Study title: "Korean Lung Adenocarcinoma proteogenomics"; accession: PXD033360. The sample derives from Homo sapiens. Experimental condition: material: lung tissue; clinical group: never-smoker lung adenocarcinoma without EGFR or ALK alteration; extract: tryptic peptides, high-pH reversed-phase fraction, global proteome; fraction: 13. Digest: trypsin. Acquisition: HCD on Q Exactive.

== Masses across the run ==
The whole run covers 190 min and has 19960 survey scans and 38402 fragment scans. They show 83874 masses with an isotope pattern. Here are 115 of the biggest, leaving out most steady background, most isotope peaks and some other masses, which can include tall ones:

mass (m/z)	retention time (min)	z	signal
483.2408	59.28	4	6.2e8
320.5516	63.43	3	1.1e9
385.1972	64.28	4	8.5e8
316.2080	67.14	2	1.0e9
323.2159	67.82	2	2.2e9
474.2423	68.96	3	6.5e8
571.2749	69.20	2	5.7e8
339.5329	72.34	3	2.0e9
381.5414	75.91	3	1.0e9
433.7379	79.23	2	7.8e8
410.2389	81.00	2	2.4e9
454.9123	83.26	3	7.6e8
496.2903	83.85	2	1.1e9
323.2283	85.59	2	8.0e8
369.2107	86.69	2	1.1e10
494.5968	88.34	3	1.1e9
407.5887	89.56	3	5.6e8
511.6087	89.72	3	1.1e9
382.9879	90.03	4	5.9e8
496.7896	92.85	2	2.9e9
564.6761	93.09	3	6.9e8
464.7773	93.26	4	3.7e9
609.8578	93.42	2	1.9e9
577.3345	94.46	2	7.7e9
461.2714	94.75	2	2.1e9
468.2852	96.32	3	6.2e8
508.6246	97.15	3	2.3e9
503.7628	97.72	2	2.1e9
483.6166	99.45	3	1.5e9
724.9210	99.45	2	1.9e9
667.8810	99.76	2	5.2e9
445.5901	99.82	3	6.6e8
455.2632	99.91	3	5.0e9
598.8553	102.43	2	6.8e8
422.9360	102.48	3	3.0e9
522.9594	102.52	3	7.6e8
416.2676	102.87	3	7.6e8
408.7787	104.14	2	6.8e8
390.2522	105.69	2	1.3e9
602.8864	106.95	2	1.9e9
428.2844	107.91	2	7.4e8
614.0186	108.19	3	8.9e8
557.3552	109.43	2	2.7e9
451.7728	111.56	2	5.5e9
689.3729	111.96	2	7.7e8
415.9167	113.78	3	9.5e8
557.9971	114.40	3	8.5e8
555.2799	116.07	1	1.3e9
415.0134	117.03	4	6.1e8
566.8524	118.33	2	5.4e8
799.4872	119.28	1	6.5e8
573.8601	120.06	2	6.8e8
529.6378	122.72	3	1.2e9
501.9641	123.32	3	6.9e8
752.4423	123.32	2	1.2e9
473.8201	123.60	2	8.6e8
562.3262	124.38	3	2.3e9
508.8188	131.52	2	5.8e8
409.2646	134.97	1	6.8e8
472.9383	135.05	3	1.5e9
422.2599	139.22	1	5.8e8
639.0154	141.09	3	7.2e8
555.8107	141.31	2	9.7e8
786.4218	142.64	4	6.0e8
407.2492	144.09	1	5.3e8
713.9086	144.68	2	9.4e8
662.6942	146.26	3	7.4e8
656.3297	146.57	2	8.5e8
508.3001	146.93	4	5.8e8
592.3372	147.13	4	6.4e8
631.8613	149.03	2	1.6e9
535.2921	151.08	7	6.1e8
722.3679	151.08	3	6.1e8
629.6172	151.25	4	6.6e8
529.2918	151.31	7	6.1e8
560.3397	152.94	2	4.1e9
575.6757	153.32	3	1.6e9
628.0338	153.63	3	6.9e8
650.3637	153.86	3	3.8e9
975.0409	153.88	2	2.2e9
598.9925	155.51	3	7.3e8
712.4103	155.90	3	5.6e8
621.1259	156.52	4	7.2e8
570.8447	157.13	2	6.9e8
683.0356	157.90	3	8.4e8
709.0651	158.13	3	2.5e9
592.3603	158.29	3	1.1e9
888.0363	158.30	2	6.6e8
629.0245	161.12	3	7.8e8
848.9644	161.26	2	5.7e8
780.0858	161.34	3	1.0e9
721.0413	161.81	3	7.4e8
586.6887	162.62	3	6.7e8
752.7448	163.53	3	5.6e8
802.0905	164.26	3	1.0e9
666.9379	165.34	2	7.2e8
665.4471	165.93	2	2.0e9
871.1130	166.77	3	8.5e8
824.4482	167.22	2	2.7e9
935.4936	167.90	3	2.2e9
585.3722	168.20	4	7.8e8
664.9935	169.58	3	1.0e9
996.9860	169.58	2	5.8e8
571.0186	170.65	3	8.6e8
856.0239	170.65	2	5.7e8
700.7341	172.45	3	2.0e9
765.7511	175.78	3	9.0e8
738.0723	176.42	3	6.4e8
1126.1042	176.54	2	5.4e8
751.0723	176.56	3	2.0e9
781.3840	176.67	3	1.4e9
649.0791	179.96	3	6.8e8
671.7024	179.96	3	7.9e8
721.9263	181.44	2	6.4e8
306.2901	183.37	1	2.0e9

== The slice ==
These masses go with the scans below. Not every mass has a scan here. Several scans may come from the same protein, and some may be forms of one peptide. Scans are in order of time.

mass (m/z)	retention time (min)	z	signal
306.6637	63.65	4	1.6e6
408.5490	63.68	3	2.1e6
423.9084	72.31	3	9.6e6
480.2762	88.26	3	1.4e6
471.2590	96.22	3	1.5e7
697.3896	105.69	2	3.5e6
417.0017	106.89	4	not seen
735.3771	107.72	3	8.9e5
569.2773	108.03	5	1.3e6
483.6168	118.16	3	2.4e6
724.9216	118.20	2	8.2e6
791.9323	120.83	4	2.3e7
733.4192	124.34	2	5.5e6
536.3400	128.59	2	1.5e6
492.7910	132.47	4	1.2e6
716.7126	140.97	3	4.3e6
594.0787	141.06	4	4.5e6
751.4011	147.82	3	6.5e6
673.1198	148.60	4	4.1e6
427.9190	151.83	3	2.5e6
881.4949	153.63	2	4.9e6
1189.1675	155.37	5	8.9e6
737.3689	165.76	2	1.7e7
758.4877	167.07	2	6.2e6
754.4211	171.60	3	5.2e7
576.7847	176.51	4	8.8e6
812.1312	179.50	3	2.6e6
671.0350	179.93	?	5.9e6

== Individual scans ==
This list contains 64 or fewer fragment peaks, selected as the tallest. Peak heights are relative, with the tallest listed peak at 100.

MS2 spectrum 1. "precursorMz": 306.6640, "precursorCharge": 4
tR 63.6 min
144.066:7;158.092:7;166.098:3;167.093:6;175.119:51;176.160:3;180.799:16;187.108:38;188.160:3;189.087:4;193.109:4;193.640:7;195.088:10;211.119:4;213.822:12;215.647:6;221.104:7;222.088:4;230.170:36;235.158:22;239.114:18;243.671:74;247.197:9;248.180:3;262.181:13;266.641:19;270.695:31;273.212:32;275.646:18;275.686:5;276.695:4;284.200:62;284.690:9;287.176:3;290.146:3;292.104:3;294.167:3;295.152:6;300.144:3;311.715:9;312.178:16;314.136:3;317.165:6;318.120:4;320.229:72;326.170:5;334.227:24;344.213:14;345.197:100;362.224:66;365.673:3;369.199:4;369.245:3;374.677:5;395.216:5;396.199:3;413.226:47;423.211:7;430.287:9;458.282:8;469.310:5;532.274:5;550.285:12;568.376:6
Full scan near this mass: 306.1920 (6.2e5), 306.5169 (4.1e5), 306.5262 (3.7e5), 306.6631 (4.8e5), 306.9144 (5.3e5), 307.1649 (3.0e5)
Possible sequences: {"(+229.16)-DIDTHTHR": "99%"}
From: ATP-dependent RNA helicase DDX42 (DDX42, Q86XP3)
Peak identities:
| m/z | ion |
|---|---|
| 158.092 | y1-NH3 |
| 175.119 | y1 |
| 230.170 | cleaved tag |
| 266.641 | y4-H2O²⁺ |
| 275.646 | y4²⁺ |
| 294.167 | y2-H2O |
| 295.152 | y2-NH3 |
| 312.178 | y2 |
| 317.165 | y5-H2O²⁺ |
| 326.170 | y5²⁺ |
| 345.197 | b1 |
| 374.677 | y6-H2O²⁺ |
| 395.216 | y3-H2O |
| 396.199 | y3-NH3 |
| 413.226 | y3 |
| 430.287 | a2 |
| 458.282 | b2 |
| 532.274 | y4-H2O |
| 550.285 | y4 |

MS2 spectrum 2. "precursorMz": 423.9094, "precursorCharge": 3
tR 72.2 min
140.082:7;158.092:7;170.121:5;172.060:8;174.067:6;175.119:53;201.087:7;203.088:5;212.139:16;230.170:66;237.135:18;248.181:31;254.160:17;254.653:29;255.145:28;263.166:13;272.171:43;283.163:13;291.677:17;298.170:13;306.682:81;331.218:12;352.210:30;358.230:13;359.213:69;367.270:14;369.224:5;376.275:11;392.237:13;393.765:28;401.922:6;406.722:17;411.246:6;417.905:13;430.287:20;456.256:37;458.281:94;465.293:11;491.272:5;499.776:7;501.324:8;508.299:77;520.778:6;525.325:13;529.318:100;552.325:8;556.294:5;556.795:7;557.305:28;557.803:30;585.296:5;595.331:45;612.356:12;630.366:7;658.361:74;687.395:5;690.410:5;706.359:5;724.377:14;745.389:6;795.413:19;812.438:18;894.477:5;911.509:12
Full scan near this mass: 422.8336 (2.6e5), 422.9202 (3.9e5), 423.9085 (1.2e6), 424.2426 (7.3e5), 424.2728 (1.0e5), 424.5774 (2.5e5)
Possible sequences: {"(+229.16)-EVAESPRPR": "99%"}
From: Pleckstrin homology-like domain family B member 1 (PHLDB1, Q86UU1)
Peak identities:
| m/z | ion |
|---|---|
| 158.092 | y1-NH3 |
| 175.119 | y1 |
| 201.087 | internal AE |
| 230.170 | cleaved tag |
| 254.160 | y2-H2O |
| 254.653 | y4-NH3²⁺ |
| 255.145 | y2-NH3 |
| 263.166 | y4²⁺ |
| 272.171 | y2 |
| 298.170 | y5-NH3²⁺ |
| 306.682 | y5²⁺ |
| 331.218 | a1 |
| 359.213 | b1 |
| 406.722 | y7²⁺ |
| 411.246 | y3-NH3 |
| 417.905 | p-H2O³⁺ |
| 430.287 | a2 |
| 456.256 | y8²⁺ |
| 458.281 | b2 |
| 499.776 | b7²⁺ |
| 501.324 | a3 |
| 508.299 | y4-NH3 |
| 525.325 | y4 |
| 529.318 | b3 |
| 595.331 | y5-NH3 |
| 612.356 | y5 |
| 630.366 | a4 |
| 658.361 | b4 |
| 724.377 | y6-NH3 |
| 745.389 | b5 |
| 795.413 | y7-NH3 |
| 812.438 | y7 |
| 894.477 | y8-NH3 |
| 911.509 | y8 |

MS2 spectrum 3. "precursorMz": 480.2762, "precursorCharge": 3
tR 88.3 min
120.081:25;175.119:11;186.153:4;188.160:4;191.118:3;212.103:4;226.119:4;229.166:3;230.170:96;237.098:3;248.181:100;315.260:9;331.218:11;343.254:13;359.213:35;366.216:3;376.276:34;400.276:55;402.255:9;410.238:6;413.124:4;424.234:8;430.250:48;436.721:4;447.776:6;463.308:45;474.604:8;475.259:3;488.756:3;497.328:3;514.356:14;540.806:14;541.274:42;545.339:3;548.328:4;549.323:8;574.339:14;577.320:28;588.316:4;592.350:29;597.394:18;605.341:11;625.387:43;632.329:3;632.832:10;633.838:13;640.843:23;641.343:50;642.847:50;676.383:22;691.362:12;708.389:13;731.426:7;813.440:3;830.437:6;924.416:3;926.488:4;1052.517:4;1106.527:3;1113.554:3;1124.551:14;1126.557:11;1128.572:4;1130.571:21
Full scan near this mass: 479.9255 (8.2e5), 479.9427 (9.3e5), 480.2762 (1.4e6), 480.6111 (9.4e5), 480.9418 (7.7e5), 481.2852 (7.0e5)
Possible sequences: {"(+229.16)-EAFNRESK(+229.16)": "90%"}
From: ATP-dependent RNA helicase DDX42 (DDX42, Q86XP3)
Peak identities:
| m/z | ion |
|---|---|
| 120.081 | imm F |
| 230.170 | cleaved tag |
| 331.218 | a1 |
| 359.213 | b1 |
| 366.216 | y4-NH3²⁺ |
| 376.276 | y1 |
| 402.255 | a2 |
| 424.234 | b5²⁺ |
| 430.250 | b2 |
| 463.308 | y2 |
| 488.756 | b6²⁺ |
| 540.806 | y7²⁺ |
| 549.323 | a3 |
| 574.339 | y3-H2O |
| 577.320 | b3 |
| 592.350 | y3 |
| 691.362 | b4 |
| 731.426 | y4-NH3 |
| 830.437 | b5-NH3 |

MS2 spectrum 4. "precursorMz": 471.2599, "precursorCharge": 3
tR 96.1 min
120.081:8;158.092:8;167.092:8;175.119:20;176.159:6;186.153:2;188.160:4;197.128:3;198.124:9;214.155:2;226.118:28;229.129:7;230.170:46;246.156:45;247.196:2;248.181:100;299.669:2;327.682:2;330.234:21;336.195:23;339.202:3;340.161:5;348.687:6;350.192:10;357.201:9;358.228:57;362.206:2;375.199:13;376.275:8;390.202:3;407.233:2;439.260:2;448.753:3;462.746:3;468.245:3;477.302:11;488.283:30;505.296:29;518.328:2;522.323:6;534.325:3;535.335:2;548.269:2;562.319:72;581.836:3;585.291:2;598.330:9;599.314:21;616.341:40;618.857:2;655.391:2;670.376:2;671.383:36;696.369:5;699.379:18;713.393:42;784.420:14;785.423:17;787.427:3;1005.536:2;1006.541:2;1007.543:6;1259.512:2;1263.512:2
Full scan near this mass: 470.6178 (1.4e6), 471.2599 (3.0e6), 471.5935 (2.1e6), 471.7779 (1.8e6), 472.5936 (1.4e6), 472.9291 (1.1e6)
Possible sequences: {"(+229.16)-QFGHPQIEAR": "99%"}
From: Spectrin beta chain, erythrocytic (SPTB, P11277)
Peak identities:
| m/z | ion |
|---|---|
| 120.081 | imm F |
| 158.092 | y1-NH3 |
| 175.119 | y1 |
| 198.124 | internal PQ-CO |
| 226.118 | internal PQ |
| 229.129 | y2-NH3 |
| 230.170 | cleaved tag |
| 246.156 | y2 |
| 299.669 | y5-H2O²⁺ |
| 330.234 | a1 |
| 339.202 | internal PQI |
| 348.687 | y6-NH3²⁺ |
| 350.192 | b4²⁺ |
| 357.201 | y6²⁺ |
| 358.228 | b1 |
| 375.199 | y3 |
| 390.202 | b5-NH3²⁺ |
| 462.746 | b6²⁺ |
| 468.245 | internal PQIE |
| 477.302 | a2 |
| 488.283 | y4 |
| 505.296 | b2 |
| 534.325 | a3 |
| 562.319 | b3 |
| 598.330 | y5-H2O |
| 599.314 | y5-NH3 |
| 616.341 | y5 |
| 671.383 | a4 |
| 696.369 | y6-NH3 |
| 699.379 | b4 |
| 713.393 | y6 |

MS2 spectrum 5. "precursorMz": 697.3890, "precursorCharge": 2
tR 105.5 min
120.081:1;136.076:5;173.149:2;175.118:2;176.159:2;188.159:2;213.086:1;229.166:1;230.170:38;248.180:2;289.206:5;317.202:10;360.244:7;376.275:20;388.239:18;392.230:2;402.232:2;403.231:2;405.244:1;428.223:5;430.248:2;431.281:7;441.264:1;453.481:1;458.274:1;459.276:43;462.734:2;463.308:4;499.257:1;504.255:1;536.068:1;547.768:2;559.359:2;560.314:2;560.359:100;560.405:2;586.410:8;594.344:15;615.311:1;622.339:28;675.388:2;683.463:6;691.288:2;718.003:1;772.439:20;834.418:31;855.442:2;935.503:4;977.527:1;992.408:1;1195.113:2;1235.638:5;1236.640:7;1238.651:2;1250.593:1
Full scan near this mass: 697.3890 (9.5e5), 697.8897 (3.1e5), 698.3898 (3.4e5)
Possible sequences: {"(+229.16)-SAAYPDPSK(+229.16)": "99%"}
From: Tyrosine--tRNA ligase, cytoplasmic (YARS1, P54577)
Peak identities:
| m/z | ion |
|---|---|
| 136.076 | imm Y |
| 213.086 | internal PD |
| 230.170 | cleaved tag |
| 289.206 | a1 |
| 317.202 | b1 |
| 360.244 | a2 |
| 376.275 | y1 |
| 388.239 | b2 |
| 431.281 | a3 |
| 441.264 | b3-H2O |
| 459.276 | b3 |
| 463.308 | y2 |
| 560.359 | y3 |
| 594.344 | a4 |
| 622.339 | b4 |
| 675.388 | y4 |
| 772.439 | y5 |
| 834.418 | b6 |
| 935.503 | y6 |

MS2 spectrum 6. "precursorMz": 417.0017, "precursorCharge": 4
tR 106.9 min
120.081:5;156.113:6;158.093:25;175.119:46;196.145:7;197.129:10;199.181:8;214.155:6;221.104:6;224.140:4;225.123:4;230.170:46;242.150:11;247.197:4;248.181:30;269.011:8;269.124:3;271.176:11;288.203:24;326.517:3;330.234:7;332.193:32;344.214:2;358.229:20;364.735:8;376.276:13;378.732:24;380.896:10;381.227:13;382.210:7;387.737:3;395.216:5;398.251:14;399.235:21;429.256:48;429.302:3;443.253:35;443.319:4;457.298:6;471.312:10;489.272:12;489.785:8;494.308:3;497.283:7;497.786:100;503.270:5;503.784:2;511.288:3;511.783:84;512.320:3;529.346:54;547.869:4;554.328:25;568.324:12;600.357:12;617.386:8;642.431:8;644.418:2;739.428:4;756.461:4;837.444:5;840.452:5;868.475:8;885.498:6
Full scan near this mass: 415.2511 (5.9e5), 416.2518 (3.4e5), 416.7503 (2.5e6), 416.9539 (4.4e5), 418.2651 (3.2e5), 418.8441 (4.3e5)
Possible sequences: {"(+229.16)-QIEREHLIQLR isolated at M+1": "99%"}
From: TBC1 domain family member 10A (TBC1D10A, Q9BXI6)
Peak identities:
| m/z | ion |
|---|---|
| 158.093 | y1-NH3 |
| 175.119 | y1 |
| 214.155 | internal IQ-CO |
| 230.170 | cleaved tag |
| 242.150 | internal IQ |
| 271.176 | y2-NH3 |
| 288.203 | y2 |
| 330.234 | a1 |
| 358.229 | b1 |
| 378.732 | b4²⁺ |
| 398.251 | y3-H2O |
| 399.235 | y3-NH3 |
| 443.253 | b5²⁺ |
| 443.319 | a2 |
| 471.312 | b2 |
| 503.270 | b6-NH3²⁺ |
| 511.783 | b6²⁺ |
| 512.320 | y4-NH3 |
| 529.346 | y4 |
| 568.324 | b7²⁺ |
| 600.357 | b3 |
| 642.431 | y5 |
| 739.428 | b4-NH3 |
| 756.461 | b4 |
| 868.475 | b5-NH3 |
| 885.498 | b5 |

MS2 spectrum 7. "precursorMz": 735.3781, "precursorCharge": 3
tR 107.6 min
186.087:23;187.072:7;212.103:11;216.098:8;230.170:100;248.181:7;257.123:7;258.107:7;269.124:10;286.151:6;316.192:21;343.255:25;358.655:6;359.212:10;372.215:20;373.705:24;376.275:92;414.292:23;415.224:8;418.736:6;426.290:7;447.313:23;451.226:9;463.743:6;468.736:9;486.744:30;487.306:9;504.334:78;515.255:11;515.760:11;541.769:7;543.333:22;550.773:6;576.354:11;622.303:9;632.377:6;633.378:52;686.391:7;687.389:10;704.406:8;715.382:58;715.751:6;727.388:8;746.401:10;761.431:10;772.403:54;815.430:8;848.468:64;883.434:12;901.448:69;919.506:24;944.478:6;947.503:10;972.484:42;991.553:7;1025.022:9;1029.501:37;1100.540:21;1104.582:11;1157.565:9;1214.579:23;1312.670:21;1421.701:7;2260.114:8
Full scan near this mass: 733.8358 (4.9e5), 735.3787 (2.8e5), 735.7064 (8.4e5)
Possible sequences: {"(+229.16)-LAEGDGEAGAGGAASQEQK(+229.16)": "99%"}
From: Ras-responsive element-binding protein 1 (RREB1, Q92766)
Peak identities:
| m/z | ion |
|---|---|
| 186.087 | internal GAG |
| 187.072 | internal EG |
| 216.098 | internal SQ |
| 230.170 | cleaved tag |
| 257.123 | internal AGAG |
| 258.107 | internal QE |
| 343.255 | b1 |
| 372.215 | y4-H2O²⁺ |
| 376.275 | y1 |
| 414.292 | b2 |
| 487.306 | y2-NH3 |
| 504.334 | y2 |
| 543.333 | b3 |
| 633.378 | y3 |
| 687.389 | a5 |
| 715.382 | b5 |
| 761.431 | y4 |
| 772.403 | b6 |
| 848.468 | y5 |
| 883.434 | b7-H2O |
| 901.448 | b7 |
| 919.506 | y6 |
| 972.484 | b8 |
| 1029.501 | b9 |
| 1100.540 | b10 |
| 1104.582 | y9 |
| 1157.565 | b11 |
| 1214.579 | b12 |

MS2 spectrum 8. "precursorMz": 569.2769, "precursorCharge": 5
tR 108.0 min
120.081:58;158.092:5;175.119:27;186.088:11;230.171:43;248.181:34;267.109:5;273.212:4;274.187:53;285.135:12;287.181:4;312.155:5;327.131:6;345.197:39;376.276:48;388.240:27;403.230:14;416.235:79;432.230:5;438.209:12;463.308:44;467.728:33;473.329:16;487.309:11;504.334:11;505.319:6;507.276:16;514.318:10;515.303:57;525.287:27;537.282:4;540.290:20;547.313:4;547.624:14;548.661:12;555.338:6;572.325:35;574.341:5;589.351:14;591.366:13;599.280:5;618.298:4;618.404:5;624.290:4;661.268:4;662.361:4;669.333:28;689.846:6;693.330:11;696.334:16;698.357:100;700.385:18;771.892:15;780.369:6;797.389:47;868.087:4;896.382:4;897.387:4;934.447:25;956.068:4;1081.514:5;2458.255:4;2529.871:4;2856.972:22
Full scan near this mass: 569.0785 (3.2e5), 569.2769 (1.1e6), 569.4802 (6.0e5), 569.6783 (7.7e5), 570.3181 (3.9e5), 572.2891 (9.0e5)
Possible sequences: {"(+229.16)-DAVGQPPRETDFM(+15.99)AFHQEHEVR isolated at M+1": "99%"}
From: SUN domain-containing protein 1 (SUN1, O94901)
Peak identities:
| m/z | ion |
|---|---|
| 120.081 | imm F |
| 158.092 | y1-NH3 |
| 175.119 | y1 |
| 186.088 | internal GQ |
| 230.171 | cleaved tag |
| 267.109 | internal EH |
| 274.187 | y2 |
| 285.135 | internal FH |
| 312.155 | y7³⁺ |
| 345.197 | b1 |
| 388.240 | a2 |
| 403.230 | y3 |
| 416.235 | b2 |
| 467.728 | y7²⁺ |
| 487.309 | a3 |
| 515.303 | b3 |
| 540.290 | y4 |
| 572.325 | b4 |
| 599.280 | internal PRETD |
| 669.333 | y5 |
| 689.846 | b11-NH3²⁺ |
| 696.334 | internal PPRETD |
| 698.357 | b11²⁺ |
| 700.385 | b5 |
| 771.892 | b12²⁺ |
| 780.369 | y6-NH3 |
| 797.389 | y6 |
| 934.447 | y7 |
| 1081.514 | y8 |

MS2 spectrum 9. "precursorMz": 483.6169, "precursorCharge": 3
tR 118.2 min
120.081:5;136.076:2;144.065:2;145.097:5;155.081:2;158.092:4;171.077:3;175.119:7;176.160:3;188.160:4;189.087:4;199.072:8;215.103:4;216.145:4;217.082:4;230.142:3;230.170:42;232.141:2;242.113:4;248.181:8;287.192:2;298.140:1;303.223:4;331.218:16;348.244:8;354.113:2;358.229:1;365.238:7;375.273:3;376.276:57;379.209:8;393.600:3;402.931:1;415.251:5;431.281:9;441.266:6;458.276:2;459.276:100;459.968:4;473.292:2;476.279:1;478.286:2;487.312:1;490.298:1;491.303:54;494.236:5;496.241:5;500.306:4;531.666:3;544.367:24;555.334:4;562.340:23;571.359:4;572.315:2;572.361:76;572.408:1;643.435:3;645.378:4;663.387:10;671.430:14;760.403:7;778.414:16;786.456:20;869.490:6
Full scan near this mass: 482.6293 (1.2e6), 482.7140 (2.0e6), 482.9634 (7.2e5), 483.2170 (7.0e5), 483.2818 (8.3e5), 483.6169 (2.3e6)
Possible sequences: {"(+229.16)-TQLVDTADK(+229.16)": "99%"}
From: Spectrin beta chain, erythrocytic (SPTB, P11277)
Peak identities:
| m/z | ion |
|---|---|
| 189.087 | internal DT-CO |
| 199.072 | internal DT-H2O |
| 215.103 | internal VD |
| 217.082 | internal DT |
| 230.170 | cleaved tag |
| 303.223 | a1 |
| 331.218 | b1 |
| 376.276 | y1 |
| 431.281 | a2 |
| 441.266 | b2-H2O |
| 459.276 | b2 |
| 473.292 | y2-H2O |
| 491.303 | y2 |
| 544.367 | a3 |
| 555.334 | b3-NH3 |
| 562.340 | y3 |
| 572.361 | b3 |
| 643.435 | a4 |
| 645.378 | y4-H2O |
| 663.387 | y4 |
| 671.430 | b4 |
| 760.403 | y5-H2O |
| 778.414 | y5 |
| 786.456 | b5 |
| 869.490 | b6-H2O |

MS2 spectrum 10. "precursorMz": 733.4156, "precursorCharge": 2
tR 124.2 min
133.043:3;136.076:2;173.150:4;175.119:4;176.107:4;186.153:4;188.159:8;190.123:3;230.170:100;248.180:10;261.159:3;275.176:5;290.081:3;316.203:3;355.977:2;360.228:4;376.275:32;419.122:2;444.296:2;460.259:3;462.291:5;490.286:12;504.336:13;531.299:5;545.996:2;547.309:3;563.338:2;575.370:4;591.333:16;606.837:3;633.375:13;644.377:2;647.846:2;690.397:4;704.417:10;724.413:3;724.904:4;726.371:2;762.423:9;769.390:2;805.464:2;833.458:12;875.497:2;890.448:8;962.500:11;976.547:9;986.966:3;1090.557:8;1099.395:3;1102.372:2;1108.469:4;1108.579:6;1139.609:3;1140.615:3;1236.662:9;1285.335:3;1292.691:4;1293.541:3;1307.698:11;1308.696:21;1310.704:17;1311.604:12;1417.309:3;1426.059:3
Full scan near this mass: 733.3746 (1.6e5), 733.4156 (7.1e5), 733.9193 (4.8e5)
Possible sequences: unassigned

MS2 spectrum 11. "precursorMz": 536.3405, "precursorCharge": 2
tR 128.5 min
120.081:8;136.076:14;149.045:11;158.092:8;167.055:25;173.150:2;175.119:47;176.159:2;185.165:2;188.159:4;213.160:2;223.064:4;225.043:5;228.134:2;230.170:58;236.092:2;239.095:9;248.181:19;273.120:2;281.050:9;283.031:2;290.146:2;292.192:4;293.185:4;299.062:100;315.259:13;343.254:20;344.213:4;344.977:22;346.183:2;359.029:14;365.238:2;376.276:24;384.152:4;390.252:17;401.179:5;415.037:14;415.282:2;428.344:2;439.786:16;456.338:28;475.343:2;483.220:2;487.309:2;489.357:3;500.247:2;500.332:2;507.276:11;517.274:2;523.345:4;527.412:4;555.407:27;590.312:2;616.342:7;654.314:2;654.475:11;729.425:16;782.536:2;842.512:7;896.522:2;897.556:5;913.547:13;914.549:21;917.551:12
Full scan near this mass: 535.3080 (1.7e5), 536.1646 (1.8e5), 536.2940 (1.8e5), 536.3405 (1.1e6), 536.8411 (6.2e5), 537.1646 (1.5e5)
Possible sequences: {"(+229.16)-ILVVQDR": "99%"}
From: Nucleoside diphosphate-linked moiety X motif 6 (NUDT6, P53370)
Peak identities:
| m/z | ion |
|---|---|
| 158.092 | y1-NH3 |
| 175.119 | y1 |
| 230.170 | cleaved tag |
| 273.120 | y2-NH3 |
| 290.146 | y2 |
| 315.259 | a1 |
| 343.254 | b1 |
| 401.179 | y3-NH3 |
| 428.344 | a2 |
| 456.338 | b2 |
| 500.247 | y4-NH3 |
| 517.274 | y4 |
| 527.412 | a3 |
| 555.407 | b3 |
| 616.342 | y5 |
| 654.475 | b4 |
| 729.425 | y6 |
| 782.536 | b5 |
| 897.556 | b6 |

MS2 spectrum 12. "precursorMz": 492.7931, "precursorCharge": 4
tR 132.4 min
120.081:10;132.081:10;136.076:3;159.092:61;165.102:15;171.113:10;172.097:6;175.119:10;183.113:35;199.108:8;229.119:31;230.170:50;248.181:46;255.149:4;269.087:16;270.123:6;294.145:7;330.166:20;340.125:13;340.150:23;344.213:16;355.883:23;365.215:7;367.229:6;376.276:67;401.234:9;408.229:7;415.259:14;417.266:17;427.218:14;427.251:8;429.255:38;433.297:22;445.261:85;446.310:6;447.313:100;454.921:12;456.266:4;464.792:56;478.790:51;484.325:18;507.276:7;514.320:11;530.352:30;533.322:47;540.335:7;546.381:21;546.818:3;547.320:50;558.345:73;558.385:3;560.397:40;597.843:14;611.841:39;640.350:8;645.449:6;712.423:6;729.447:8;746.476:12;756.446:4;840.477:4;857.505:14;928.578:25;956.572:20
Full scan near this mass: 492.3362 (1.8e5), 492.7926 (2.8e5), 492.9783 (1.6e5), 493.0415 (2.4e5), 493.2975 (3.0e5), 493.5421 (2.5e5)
Possible sequences: {"(+229.16)-TRLEQVHEWLAK(+229.16)": "99%"}
From: NFX1-type zinc finger-containing protein 1 (ZNFX1, Q9P2E3)
Peak identities:
| m/z | ion |
|---|---|
| 159.092 | imm W |
| 230.170 | cleaved tag |
| 365.215 | b7³⁺ |
| 376.276 | y1 |
| 408.229 | b8³⁺ |
| 429.255 | b5²⁺ |
| 447.313 | y2 |
| 478.790 | b6²⁺ |
| 547.320 | b7²⁺ |
| 560.397 | y3 |
| 611.841 | b8²⁺ |
| 712.423 | b4-NH3 |
| 729.447 | b4 |
| 746.476 | y4 |
| 840.477 | b5-NH3 |
| 857.505 | b5 |
| 928.578 | a6 |
| 956.572 | b6 |

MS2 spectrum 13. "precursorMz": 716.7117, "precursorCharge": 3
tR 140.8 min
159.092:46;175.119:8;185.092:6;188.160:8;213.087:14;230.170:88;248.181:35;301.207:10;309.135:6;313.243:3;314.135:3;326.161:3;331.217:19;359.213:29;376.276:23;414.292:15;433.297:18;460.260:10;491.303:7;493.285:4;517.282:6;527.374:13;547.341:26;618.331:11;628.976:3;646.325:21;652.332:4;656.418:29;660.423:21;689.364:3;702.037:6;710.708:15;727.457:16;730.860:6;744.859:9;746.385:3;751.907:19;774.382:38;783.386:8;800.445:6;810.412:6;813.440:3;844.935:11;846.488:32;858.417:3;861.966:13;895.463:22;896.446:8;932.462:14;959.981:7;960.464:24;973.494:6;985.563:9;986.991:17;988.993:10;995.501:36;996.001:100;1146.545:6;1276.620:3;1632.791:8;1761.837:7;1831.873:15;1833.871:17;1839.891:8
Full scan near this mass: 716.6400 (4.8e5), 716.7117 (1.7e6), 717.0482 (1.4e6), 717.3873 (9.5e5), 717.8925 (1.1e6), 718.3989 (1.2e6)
Possible sequences: {"(+229.16)-ETGEAGWWRGELNGK(+229.16)": "99%"}
From: CD2-associated protein (CD2AP, Q9Y5K6)
Peak identities:
| m/z | ion |
|---|---|
| 159.092 | imm W |
| 230.170 | cleaved tag |
| 331.217 | a1 |
| 359.213 | b1 |
| 376.276 | y1 |
| 433.297 | y2 |
| 460.260 | b2 |
| 493.285 | y7-NH3²⁺ |
| 517.282 | b3 |
| 547.341 | y3 |
| 618.331 | a4 |
| 646.325 | b4 |
| 660.423 | y4 |
| 710.708 | p-H2O³⁺ |
| 744.859 | b11²⁺ |
| 746.385 | a6 |
| 751.907 | y11²⁺ |
| 774.382 | b6 |
| 844.935 | y13²⁺ |
| 846.488 | y6 |
| 858.417 | b13²⁺ |
| 895.463 | y14²⁺ |
| 932.462 | a7 |
| 960.464 | b7 |
| 985.563 | y7-NH3 |
| 1146.545 | b8 |

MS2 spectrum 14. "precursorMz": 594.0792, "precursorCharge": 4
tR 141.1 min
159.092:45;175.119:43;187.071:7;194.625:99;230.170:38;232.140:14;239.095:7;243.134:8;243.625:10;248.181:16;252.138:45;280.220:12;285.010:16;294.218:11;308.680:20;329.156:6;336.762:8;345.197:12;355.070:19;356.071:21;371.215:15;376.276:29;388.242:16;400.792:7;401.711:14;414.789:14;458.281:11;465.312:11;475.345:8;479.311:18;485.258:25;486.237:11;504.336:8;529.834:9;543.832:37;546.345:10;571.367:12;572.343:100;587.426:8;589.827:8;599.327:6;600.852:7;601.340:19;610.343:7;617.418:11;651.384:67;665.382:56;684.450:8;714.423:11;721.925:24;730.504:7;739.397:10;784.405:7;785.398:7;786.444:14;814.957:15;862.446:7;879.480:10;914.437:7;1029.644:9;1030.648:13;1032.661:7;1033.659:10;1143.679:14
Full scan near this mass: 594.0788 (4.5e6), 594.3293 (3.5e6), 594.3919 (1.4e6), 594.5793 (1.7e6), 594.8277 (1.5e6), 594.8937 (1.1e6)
Possible sequences: {"(+229.16)-K(+229.16)LQEEGWLEGELN(+0.98)GRR": "99%"}
From: CD2-associated protein (CD2AP, Q9Y5K6)
Peak identities:
| m/z | ion |
|---|---|
| 159.092 | imm W |
| 175.119 | y1 |
| 187.071 | internal EG |
| 194.625 | y3²⁺ |
| 230.170 | cleaved tag |
| 243.134 | internal LE |
| 243.625 | y4-NH3²⁺ |
| 252.138 | y4²⁺ |
| 294.218 | b1²⁺ |
| 308.680 | y5²⁺ |
| 329.156 | internal N(+0.98)GR |
| 371.215 | y3-NH3 |
| 388.242 | y3 |
| 401.711 | y7²⁺ |
| 414.789 | b3²⁺ |
| 479.311 | b4²⁺ |
| 485.258 | y4-H2O |
| 486.237 | internal EGWL |
| 543.832 | b5²⁺ |
| 572.343 | b6²⁺ |
| 587.426 | b1 |
| 589.827 | p-NH3⁴⁺ |
| 599.327 | y5-NH3 |
| 665.382 | b7²⁺ |
| 721.925 | b8²⁺ |
| 784.405 | y7-H2O |
| 785.398 | y7-NH3 |
| 786.444 | b9²⁺ |
| 814.957 | b10²⁺ |
| 879.480 | b11²⁺ |
| 914.437 | y8-NH3 |
| 1143.679 | b6 |

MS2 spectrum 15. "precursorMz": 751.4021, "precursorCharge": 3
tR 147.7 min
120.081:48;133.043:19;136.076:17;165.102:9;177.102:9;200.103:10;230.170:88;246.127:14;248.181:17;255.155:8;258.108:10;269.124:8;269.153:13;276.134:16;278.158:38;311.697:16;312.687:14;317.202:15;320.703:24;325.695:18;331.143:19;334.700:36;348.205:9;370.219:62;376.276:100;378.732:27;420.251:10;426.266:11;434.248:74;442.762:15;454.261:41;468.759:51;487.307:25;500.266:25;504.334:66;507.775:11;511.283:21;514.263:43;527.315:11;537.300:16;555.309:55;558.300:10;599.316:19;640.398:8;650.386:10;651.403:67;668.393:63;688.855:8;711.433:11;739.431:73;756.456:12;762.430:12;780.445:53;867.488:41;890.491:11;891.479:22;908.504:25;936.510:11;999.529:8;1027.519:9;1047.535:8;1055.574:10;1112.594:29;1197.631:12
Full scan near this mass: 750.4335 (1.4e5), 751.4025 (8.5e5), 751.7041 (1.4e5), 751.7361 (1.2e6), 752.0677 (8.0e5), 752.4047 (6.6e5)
Possible sequences: {"(+229.16)-SHTLAQC(+57.02)LGFQEFQK(+229.16)": "99%"}
From: Spectrin beta chain, erythrocytic (SPTB, P11277)
Peak identities:
| m/z | ion |
|---|---|
| 120.081 | imm F |
| 133.043 | imm C(cam) |
| 200.103 | internal AQ |
| 230.170 | cleaved tag |
| 258.108 | internal QE |
| 269.153 | b3-H2O²⁺ |
| 276.134 | internal FQ |
| 278.158 | b3²⁺ |
| 317.202 | b1 |
| 325.695 | b4-H2O²⁺ |
| 331.143 | internal C(+57.02)LG |
| 334.700 | b4²⁺ |
| 370.219 | b5²⁺ |
| 376.276 | y1 |
| 426.266 | a2 |
| 434.248 | b6²⁺ |
| 454.261 | b2 |
| 487.307 | y2-NH3 |
| 504.334 | y2 |
| 514.263 | b7²⁺ |
| 527.315 | a3 |
| 537.300 | b3-H2O |
| 555.309 | b3 |
| 599.316 | b9²⁺ |
| 640.398 | a4 |
| 650.386 | b4-H2O |
| 651.403 | y3 |
| 668.393 | b4 |
| 711.433 | a5 |
| 739.431 | b5 |
| 762.430 | y4-H2O |
| 780.445 | y4 |
| 867.488 | b6 |
| 890.491 | y5-H2O |
| 891.479 | y5-NH3 |
| 908.504 | y5 |
| 999.529 | a7 |
| 1027.519 | b7 |
| 1055.574 | y6 |
| 1112.594 | y7 |
| 1197.631 | b9 |

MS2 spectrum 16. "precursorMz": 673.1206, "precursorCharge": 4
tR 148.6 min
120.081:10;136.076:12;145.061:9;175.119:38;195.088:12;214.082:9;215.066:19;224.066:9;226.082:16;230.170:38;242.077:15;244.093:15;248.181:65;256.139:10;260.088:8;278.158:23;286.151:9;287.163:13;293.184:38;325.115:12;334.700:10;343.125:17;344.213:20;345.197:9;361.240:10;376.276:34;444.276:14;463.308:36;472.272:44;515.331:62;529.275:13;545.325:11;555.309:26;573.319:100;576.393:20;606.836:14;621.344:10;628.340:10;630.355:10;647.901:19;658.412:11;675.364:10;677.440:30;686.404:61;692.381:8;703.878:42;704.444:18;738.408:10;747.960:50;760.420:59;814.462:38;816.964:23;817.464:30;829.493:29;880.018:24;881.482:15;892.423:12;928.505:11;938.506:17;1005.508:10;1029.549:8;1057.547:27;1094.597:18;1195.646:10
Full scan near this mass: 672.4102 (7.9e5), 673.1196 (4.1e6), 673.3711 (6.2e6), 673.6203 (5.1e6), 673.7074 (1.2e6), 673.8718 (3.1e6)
Possible sequences: {"(+229.16)-NQTLQNEILGHTPRVEDVLQR": "99%"}
From: Spectrin beta chain, erythrocytic (SPTB, P11277)
Peak identities:
| m/z | ion |
|---|---|
| 175.119 | y1 |
| 195.088 | internal GH |
| 226.082 | internal NE-H2O |
| 230.170 | cleaved tag |
| 244.093 | internal NE |
| 286.151 | y2-NH3 |
| 344.213 | b1 |
| 444.276 | a2 |
| 472.272 | b2 |
| 515.331 | y4 |
| 545.325 | a3 |
| 555.309 | b3-H2O |
| 573.319 | b3 |
| 606.836 | y10²⁺ |
| 630.355 | y5 |
| 658.412 | a4 |
| 675.364 | y11²⁺ |
| 686.404 | b4 |
| 703.878 | y12²⁺ |
| 760.420 | y13²⁺ |
| 814.462 | b5 |
| 816.964 | y14²⁺ |
| 817.464 | y14²⁺ iso1 |
| 881.482 | y15²⁺ |
| 928.505 | b6 |
| 938.506 | y16²⁺ |
| 1029.549 | a7 |
| 1057.547 | b7 |
| 1094.597 | y9-NH3 |
| 1195.646 | y10-NH3 |

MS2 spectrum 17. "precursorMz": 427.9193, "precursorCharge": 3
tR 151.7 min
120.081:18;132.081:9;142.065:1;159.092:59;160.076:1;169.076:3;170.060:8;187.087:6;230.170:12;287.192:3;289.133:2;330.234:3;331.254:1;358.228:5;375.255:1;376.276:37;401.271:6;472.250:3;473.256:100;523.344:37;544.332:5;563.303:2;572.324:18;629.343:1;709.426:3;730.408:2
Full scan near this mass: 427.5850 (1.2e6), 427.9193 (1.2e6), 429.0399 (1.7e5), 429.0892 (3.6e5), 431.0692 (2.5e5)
Possible sequences: unidentified

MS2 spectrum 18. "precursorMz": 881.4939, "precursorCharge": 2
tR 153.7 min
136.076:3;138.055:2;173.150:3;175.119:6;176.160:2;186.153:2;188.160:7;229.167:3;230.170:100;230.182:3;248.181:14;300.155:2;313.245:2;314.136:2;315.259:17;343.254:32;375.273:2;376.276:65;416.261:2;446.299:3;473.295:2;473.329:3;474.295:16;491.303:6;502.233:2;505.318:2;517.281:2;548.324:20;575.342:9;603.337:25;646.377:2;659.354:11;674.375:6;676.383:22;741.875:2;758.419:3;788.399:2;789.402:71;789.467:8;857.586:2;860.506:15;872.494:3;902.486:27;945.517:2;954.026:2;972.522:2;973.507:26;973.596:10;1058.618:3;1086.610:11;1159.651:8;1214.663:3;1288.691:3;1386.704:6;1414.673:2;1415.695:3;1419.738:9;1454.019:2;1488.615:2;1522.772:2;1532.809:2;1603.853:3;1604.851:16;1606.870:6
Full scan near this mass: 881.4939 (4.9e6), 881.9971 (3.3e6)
Possible sequences: {"(+229.16)-LMEADIAIQGDK(+229.16)": "99%"}
From: Spectrin beta chain, erythrocytic (SPTB, P11277)
Peak identities:
| m/z | ion |
|---|---|
| 230.170 | cleaved tag |
| 300.155 | internal ADI |
| 315.259 | a1 |
| 343.254 | b1 |
| 376.276 | y1 |
| 446.299 | a2 |
| 473.295 | y2-H2O |
| 474.295 | b2 |
| 491.303 | y2 |
| 548.324 | y3 |
| 575.342 | a3 |
| 603.337 | b3 |
| 646.377 | a4 |
| 659.354 | y4-NH3 |
| 674.375 | b4 |
| 676.383 | y4 |
| 789.402 | b5 |
| 789.467 | y5 |
| 860.506 | y6 |
| 872.494 | p-H2O²⁺ |
| 902.486 | b6 |
| 973.596 | y7 |
| 1058.618 | a8 |
| 1086.610 | b8 |
| 1159.651 | y9 |
| 1214.663 | b9 |
| 1288.691 | y10 |
| 1386.704 | b11 |
| 1419.738 | y11 |

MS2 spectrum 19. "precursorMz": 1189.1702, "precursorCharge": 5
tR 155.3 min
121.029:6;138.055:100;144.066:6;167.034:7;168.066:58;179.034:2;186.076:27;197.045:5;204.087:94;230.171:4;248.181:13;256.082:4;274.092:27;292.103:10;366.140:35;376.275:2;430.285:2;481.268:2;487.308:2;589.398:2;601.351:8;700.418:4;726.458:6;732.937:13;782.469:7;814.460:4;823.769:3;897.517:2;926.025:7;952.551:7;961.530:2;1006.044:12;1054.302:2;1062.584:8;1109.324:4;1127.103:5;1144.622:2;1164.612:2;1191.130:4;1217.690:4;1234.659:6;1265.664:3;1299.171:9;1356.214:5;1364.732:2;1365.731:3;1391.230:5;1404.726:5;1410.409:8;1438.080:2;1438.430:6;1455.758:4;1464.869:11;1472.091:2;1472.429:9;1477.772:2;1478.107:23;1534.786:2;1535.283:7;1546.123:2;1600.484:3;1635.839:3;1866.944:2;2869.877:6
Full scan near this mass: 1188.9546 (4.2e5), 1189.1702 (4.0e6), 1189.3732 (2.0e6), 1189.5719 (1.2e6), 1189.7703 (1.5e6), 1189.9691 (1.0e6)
Possible sequences: unidentified

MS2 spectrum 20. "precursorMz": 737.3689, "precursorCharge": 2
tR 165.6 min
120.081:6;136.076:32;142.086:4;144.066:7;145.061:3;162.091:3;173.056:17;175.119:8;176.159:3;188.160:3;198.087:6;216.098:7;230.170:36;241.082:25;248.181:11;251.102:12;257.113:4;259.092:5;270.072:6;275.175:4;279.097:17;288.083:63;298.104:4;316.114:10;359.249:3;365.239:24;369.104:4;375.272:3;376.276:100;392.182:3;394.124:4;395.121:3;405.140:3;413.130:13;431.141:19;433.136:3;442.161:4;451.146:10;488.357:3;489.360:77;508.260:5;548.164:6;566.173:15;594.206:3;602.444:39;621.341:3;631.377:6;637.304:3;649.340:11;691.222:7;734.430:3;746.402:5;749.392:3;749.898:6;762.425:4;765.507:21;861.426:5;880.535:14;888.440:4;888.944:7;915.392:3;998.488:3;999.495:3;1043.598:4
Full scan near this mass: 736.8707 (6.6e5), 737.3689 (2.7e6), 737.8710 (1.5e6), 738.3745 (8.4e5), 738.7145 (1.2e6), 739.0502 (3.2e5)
Possible sequences: {"(+42.01)-TDGDYDYLIK(+229.16)": "99%"}
From: Ras-related protein Rab-27B (RAB27B, O00194)
Peak identities:
| m/z | ion |
|---|---|
| 136.076 | imm Y |
| 144.066 | b1 |
| 145.061 | internal DG-CO |
| 173.056 | internal DG |
| 230.170 | cleaved tag |
| 241.082 | b2-H2O |
| 251.102 | internal DY-CO |
| 259.092 | b2 |
| 279.097 | internal DY |
| 288.083 | internal DGD |
| 298.104 | b3-H2O |
| 316.114 | b3 |
| 359.249 | y1-NH3 |
| 376.276 | y1 |
| 392.182 | internal DYL |
| 394.124 | internal DYD |
| 413.130 | b4-H2O |
| 431.141 | b4 |
| 442.161 | internal YDY |
| 451.146 | internal DGDY |
| 489.360 | y2 |
| 594.206 | b5 |
| 602.444 | y3 |
| 691.222 | b6-H2O |
| 765.507 | y4 |
| 880.535 | y5 |
| 1043.598 | y6 |

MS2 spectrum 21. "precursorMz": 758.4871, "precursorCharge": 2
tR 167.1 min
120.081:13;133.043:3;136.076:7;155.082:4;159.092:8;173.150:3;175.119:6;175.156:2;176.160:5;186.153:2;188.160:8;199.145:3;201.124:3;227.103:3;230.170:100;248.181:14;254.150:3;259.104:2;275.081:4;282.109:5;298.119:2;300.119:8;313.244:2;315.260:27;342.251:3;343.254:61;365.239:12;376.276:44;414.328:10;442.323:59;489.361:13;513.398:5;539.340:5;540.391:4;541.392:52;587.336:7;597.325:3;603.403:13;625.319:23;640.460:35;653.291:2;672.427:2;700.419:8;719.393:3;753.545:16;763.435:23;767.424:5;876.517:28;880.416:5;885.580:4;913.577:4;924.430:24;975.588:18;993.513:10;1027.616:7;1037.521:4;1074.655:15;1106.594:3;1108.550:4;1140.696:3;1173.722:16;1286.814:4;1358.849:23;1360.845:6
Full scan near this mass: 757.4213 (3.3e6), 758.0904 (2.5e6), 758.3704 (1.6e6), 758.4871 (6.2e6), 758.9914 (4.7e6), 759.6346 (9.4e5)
Possible sequences: {"(+229.16)-LVVVLC(+57.02)NLK(+229.16)": "99%"}
From: Tyrosine--tRNA ligase, cytoplasmic (YARS1, P54577)
Peak identities:
| m/z | ion |
|---|---|
| 133.043 | imm C(cam) |
| 199.145 | internal VV |
| 230.170 | cleaved tag |
| 275.081 | internal C(+57.02)N |
| 315.260 | a1 |
| 343.254 | b1 |
| 376.276 | y1 |
| 414.328 | a2 |
| 442.323 | b2 |
| 489.361 | y2 |
| 513.398 | a3 |
| 541.392 | b3 |
| 603.403 | y3 |
| 640.460 | b4 |
| 753.545 | b5 |
| 763.435 | y4 |
| 876.517 | y5 |
| 885.580 | a6 |
| 913.577 | b6 |
| 975.588 | y6 |
| 1027.616 | b7 |
| 1074.655 | y7 |
| 1140.696 | b8 |
| 1173.722 | y8 |

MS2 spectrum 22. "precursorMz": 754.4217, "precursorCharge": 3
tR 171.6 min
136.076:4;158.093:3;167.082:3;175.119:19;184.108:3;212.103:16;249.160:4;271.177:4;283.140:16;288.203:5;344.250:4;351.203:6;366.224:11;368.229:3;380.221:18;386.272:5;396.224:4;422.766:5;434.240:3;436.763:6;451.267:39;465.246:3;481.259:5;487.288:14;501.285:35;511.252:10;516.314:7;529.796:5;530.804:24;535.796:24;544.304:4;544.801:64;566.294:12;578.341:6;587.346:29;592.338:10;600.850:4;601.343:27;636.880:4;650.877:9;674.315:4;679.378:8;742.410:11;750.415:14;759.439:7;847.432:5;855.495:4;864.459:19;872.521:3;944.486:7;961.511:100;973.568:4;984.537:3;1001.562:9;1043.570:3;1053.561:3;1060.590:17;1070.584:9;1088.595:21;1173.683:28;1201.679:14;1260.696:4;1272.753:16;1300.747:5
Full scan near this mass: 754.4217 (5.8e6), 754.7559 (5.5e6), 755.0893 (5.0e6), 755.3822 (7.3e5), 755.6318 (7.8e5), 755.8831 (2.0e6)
Possible sequences: {"(+229.16)-RFPELESLVPNALDYIR": "99%"}
From: U4/U6 small nuclear ribonucleoprotein Prp31 (PRPF31, Q8WWY3)
Peak identities:
| m/z | ion |
|---|---|
| 136.076 | imm Y |
| 158.093 | y1-NH3 |
| 175.119 | y1 |
| 184.108 | internal PN-CO |
| 212.103 | internal PN |
| 271.177 | y2-NH3 |
| 283.140 | internal PNA |
| 288.203 | y2 |
| 380.221 | b4²⁺ |
| 386.272 | b1 |
| 396.224 | internal PNAL |
| 434.240 | y3-NH3 |
| 436.763 | b5²⁺ |
| 451.267 | y3 |
| 481.259 | y8²⁺ |
| 501.285 | b6²⁺ |
| 511.252 | internal PNALD |
| 516.314 | b2-NH3 |
| 535.796 | b7-H2O²⁺ |
| 544.801 | b7²⁺ |
| 566.294 | y4 |
| 592.338 | b8-H2O²⁺ |
| 601.343 | b8²⁺ |
| 650.877 | b9²⁺ |
| 674.315 | internal PNALDY |
| 679.378 | y5 |
| 742.410 | b4-NH3 |
| 750.415 | y6 |
| 759.439 | b4 |
| 847.432 | y7-NH3 |
| 855.495 | b5-NH3 |
| 864.459 | y7 |
| 872.521 | b5 |
| 944.486 | y8-NH3 |
| 961.511 | y8 |
| 973.568 | a6 |
| 984.537 | b6-NH3 |
| 1001.562 | b6 |
| 1070.584 | b7-H2O |
| 1088.595 | b7 |
| 1173.683 | a8 |
| 1201.679 | b8 |
| 1260.696 | y11 |
| 1272.753 | a9 |
| 1300.747 | b9 |

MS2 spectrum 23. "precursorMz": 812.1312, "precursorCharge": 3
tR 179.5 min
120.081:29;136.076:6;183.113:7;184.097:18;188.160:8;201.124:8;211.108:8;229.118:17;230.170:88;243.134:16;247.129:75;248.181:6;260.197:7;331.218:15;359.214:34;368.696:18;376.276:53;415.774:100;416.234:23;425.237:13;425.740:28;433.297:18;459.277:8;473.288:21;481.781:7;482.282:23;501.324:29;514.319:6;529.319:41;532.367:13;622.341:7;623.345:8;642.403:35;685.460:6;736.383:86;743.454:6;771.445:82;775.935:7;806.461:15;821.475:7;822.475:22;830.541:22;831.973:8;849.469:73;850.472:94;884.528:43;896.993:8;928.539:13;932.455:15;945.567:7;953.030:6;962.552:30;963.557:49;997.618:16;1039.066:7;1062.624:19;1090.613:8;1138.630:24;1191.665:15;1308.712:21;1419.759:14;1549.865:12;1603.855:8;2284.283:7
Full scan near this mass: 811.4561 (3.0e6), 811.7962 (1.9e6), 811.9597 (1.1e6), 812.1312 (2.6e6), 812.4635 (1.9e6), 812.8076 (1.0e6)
Possible sequences: {"(+229.16)-EGILELLQSFEDQGLRK(+229.16) isolated at M+1": "99%"}
From: NFX1-type zinc finger-containing protein 1 (ZNFX1, Q9P2E3)
Peak identities:
| m/z | ion |
|---|---|
| 120.081 | imm F |
| 230.170 | cleaved tag |
| 243.134 | internal LE |
| 331.218 | a1 |
| 359.214 | b1 |
| 376.276 | y1 |
| 415.774 | y5²⁺ |
| 416.234 | b2 |
| 473.288 | y6²⁺ |
| 501.324 | a3 |
| 529.319 | b3 |
| 642.403 | b4 |
| 685.460 | y4-NH3 |
| 743.454 | a5 |
| 771.445 | b5 |
| 830.541 | y5 |
| 831.973 | y12²⁺ |
| 884.528 | b6 |
| 928.539 | y6-NH3 |
| 945.567 | y6 |
| 953.030 | y14²⁺ |
| 997.618 | b7 |
| 1308.712 | y9 |
| 1549.865 | y11 |
| 1603.855 | b12 |

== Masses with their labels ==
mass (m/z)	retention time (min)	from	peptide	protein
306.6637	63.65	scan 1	(+229.16)-DIDTHTHR	DDX42
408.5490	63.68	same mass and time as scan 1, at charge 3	(+229.16)-DIDTHTHR	DDX42
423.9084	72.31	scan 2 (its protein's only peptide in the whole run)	(+229.16)-EVAESPRPR	PHLDB1 (rests on one peptide)
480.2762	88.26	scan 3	(+229.16)-EAFNRESK(+229.16)	DDX42
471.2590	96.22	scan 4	(+229.16)-QFGHPQIEAR	SPTB
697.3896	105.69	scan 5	(+229.16)-SAAYPDPSK(+229.16)	YARS1
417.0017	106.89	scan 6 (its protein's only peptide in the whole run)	(+229.16)-QIEREHLIQLR isolated at M+1	TBC1D10A (rests on one peptide)
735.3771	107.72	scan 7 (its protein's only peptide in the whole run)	(+229.16)-LAEGDGEAGAGGAASQEQK(+229.16)	RREB1 (rests on one peptide)
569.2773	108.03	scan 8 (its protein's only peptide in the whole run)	(+229.16)-DAVGQPPRETDFM(+15.99)AFHQEHEVR isolated at M+1	SUN1 (rests on one peptide)
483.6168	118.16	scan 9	(+229.16)-TQLVDTADK(+229.16)	SPTB
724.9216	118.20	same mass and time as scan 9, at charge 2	(+229.16)-TQLVDTADK(+229.16)	SPTB
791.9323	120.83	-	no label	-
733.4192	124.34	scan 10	no label	-
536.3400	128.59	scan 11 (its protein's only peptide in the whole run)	(+229.16)-ILVVQDR	NUDT6 (rests on one peptide)
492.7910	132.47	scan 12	(+229.16)-TRLEQVHEWLAK(+229.16)	ZNFX1
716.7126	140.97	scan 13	(+229.16)-ETGEAGWWRGELNGK(+229.16)	CD2AP
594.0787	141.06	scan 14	(+229.16)-K(+229.16)LQEEGWLEGELN(+0.98)GRR	CD2AP
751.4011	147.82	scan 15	(+229.16)-SHTLAQC(+57.02)LGFQEFQK(+229.16)	SPTB
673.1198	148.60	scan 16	(+229.16)-NQTLQNEILGHTPRVEDVLQR	SPTB
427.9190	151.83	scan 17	no label	-
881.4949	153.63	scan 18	(+229.16)-LMEADIAIQGDK(+229.16)	SPTB
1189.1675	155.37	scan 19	no label	-
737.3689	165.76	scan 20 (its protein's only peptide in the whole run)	(+42.01)-TDGDYDYLIK(+229.16)	RAB27B (rests on one peptide)
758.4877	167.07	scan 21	(+229.16)-LVVVLC(+57.02)NLK(+229.16)	YARS1
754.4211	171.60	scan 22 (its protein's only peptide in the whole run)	(+229.16)-RFPELESLVPNALDYIR	PRPF31 (rests on one peptide)
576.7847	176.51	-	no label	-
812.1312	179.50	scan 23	(+229.16)-EGILELLQSFEDQGLRK(+229.16) isolated at M+1	ZNFX1
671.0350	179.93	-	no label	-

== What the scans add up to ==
- Scans 1 and 3: 2 peptides of ATP-dependent RNA helicase DDX42 (DDX42, Q86XP3). These scans cover residues 578-585 and 888-895 of its 938 residues.
- Scans 4, 9, 15, 16 and 18: 5 peptides of Spectrin beta chain, erythrocytic (SPTB, P11277). These scans cover residues 572-583, 708-717, 1161-1175, 1520-1540 and 1897-1905 of its 2137 residues.
- Scans 5 and 21: 2 peptides of Tyrosine--tRNA ligase, cytoplasmic (YARS1, P54577). These scans cover residues 338-346 and 419-427 of its 528 residues.
- Scans 12 and 23: 2 peptides of NFX1-type zinc finger-containing protein 1 (ZNFX1, Q9P2E3). These scans cover residues 386-402 and 1732-1743 of its 1918 residues.
- Scans 13 and 14: 2 peptides of CD2-associated protein (CD2AP, Q9Y5K6). These scans cover residues 31-46 and 302-316 of its 639 residues.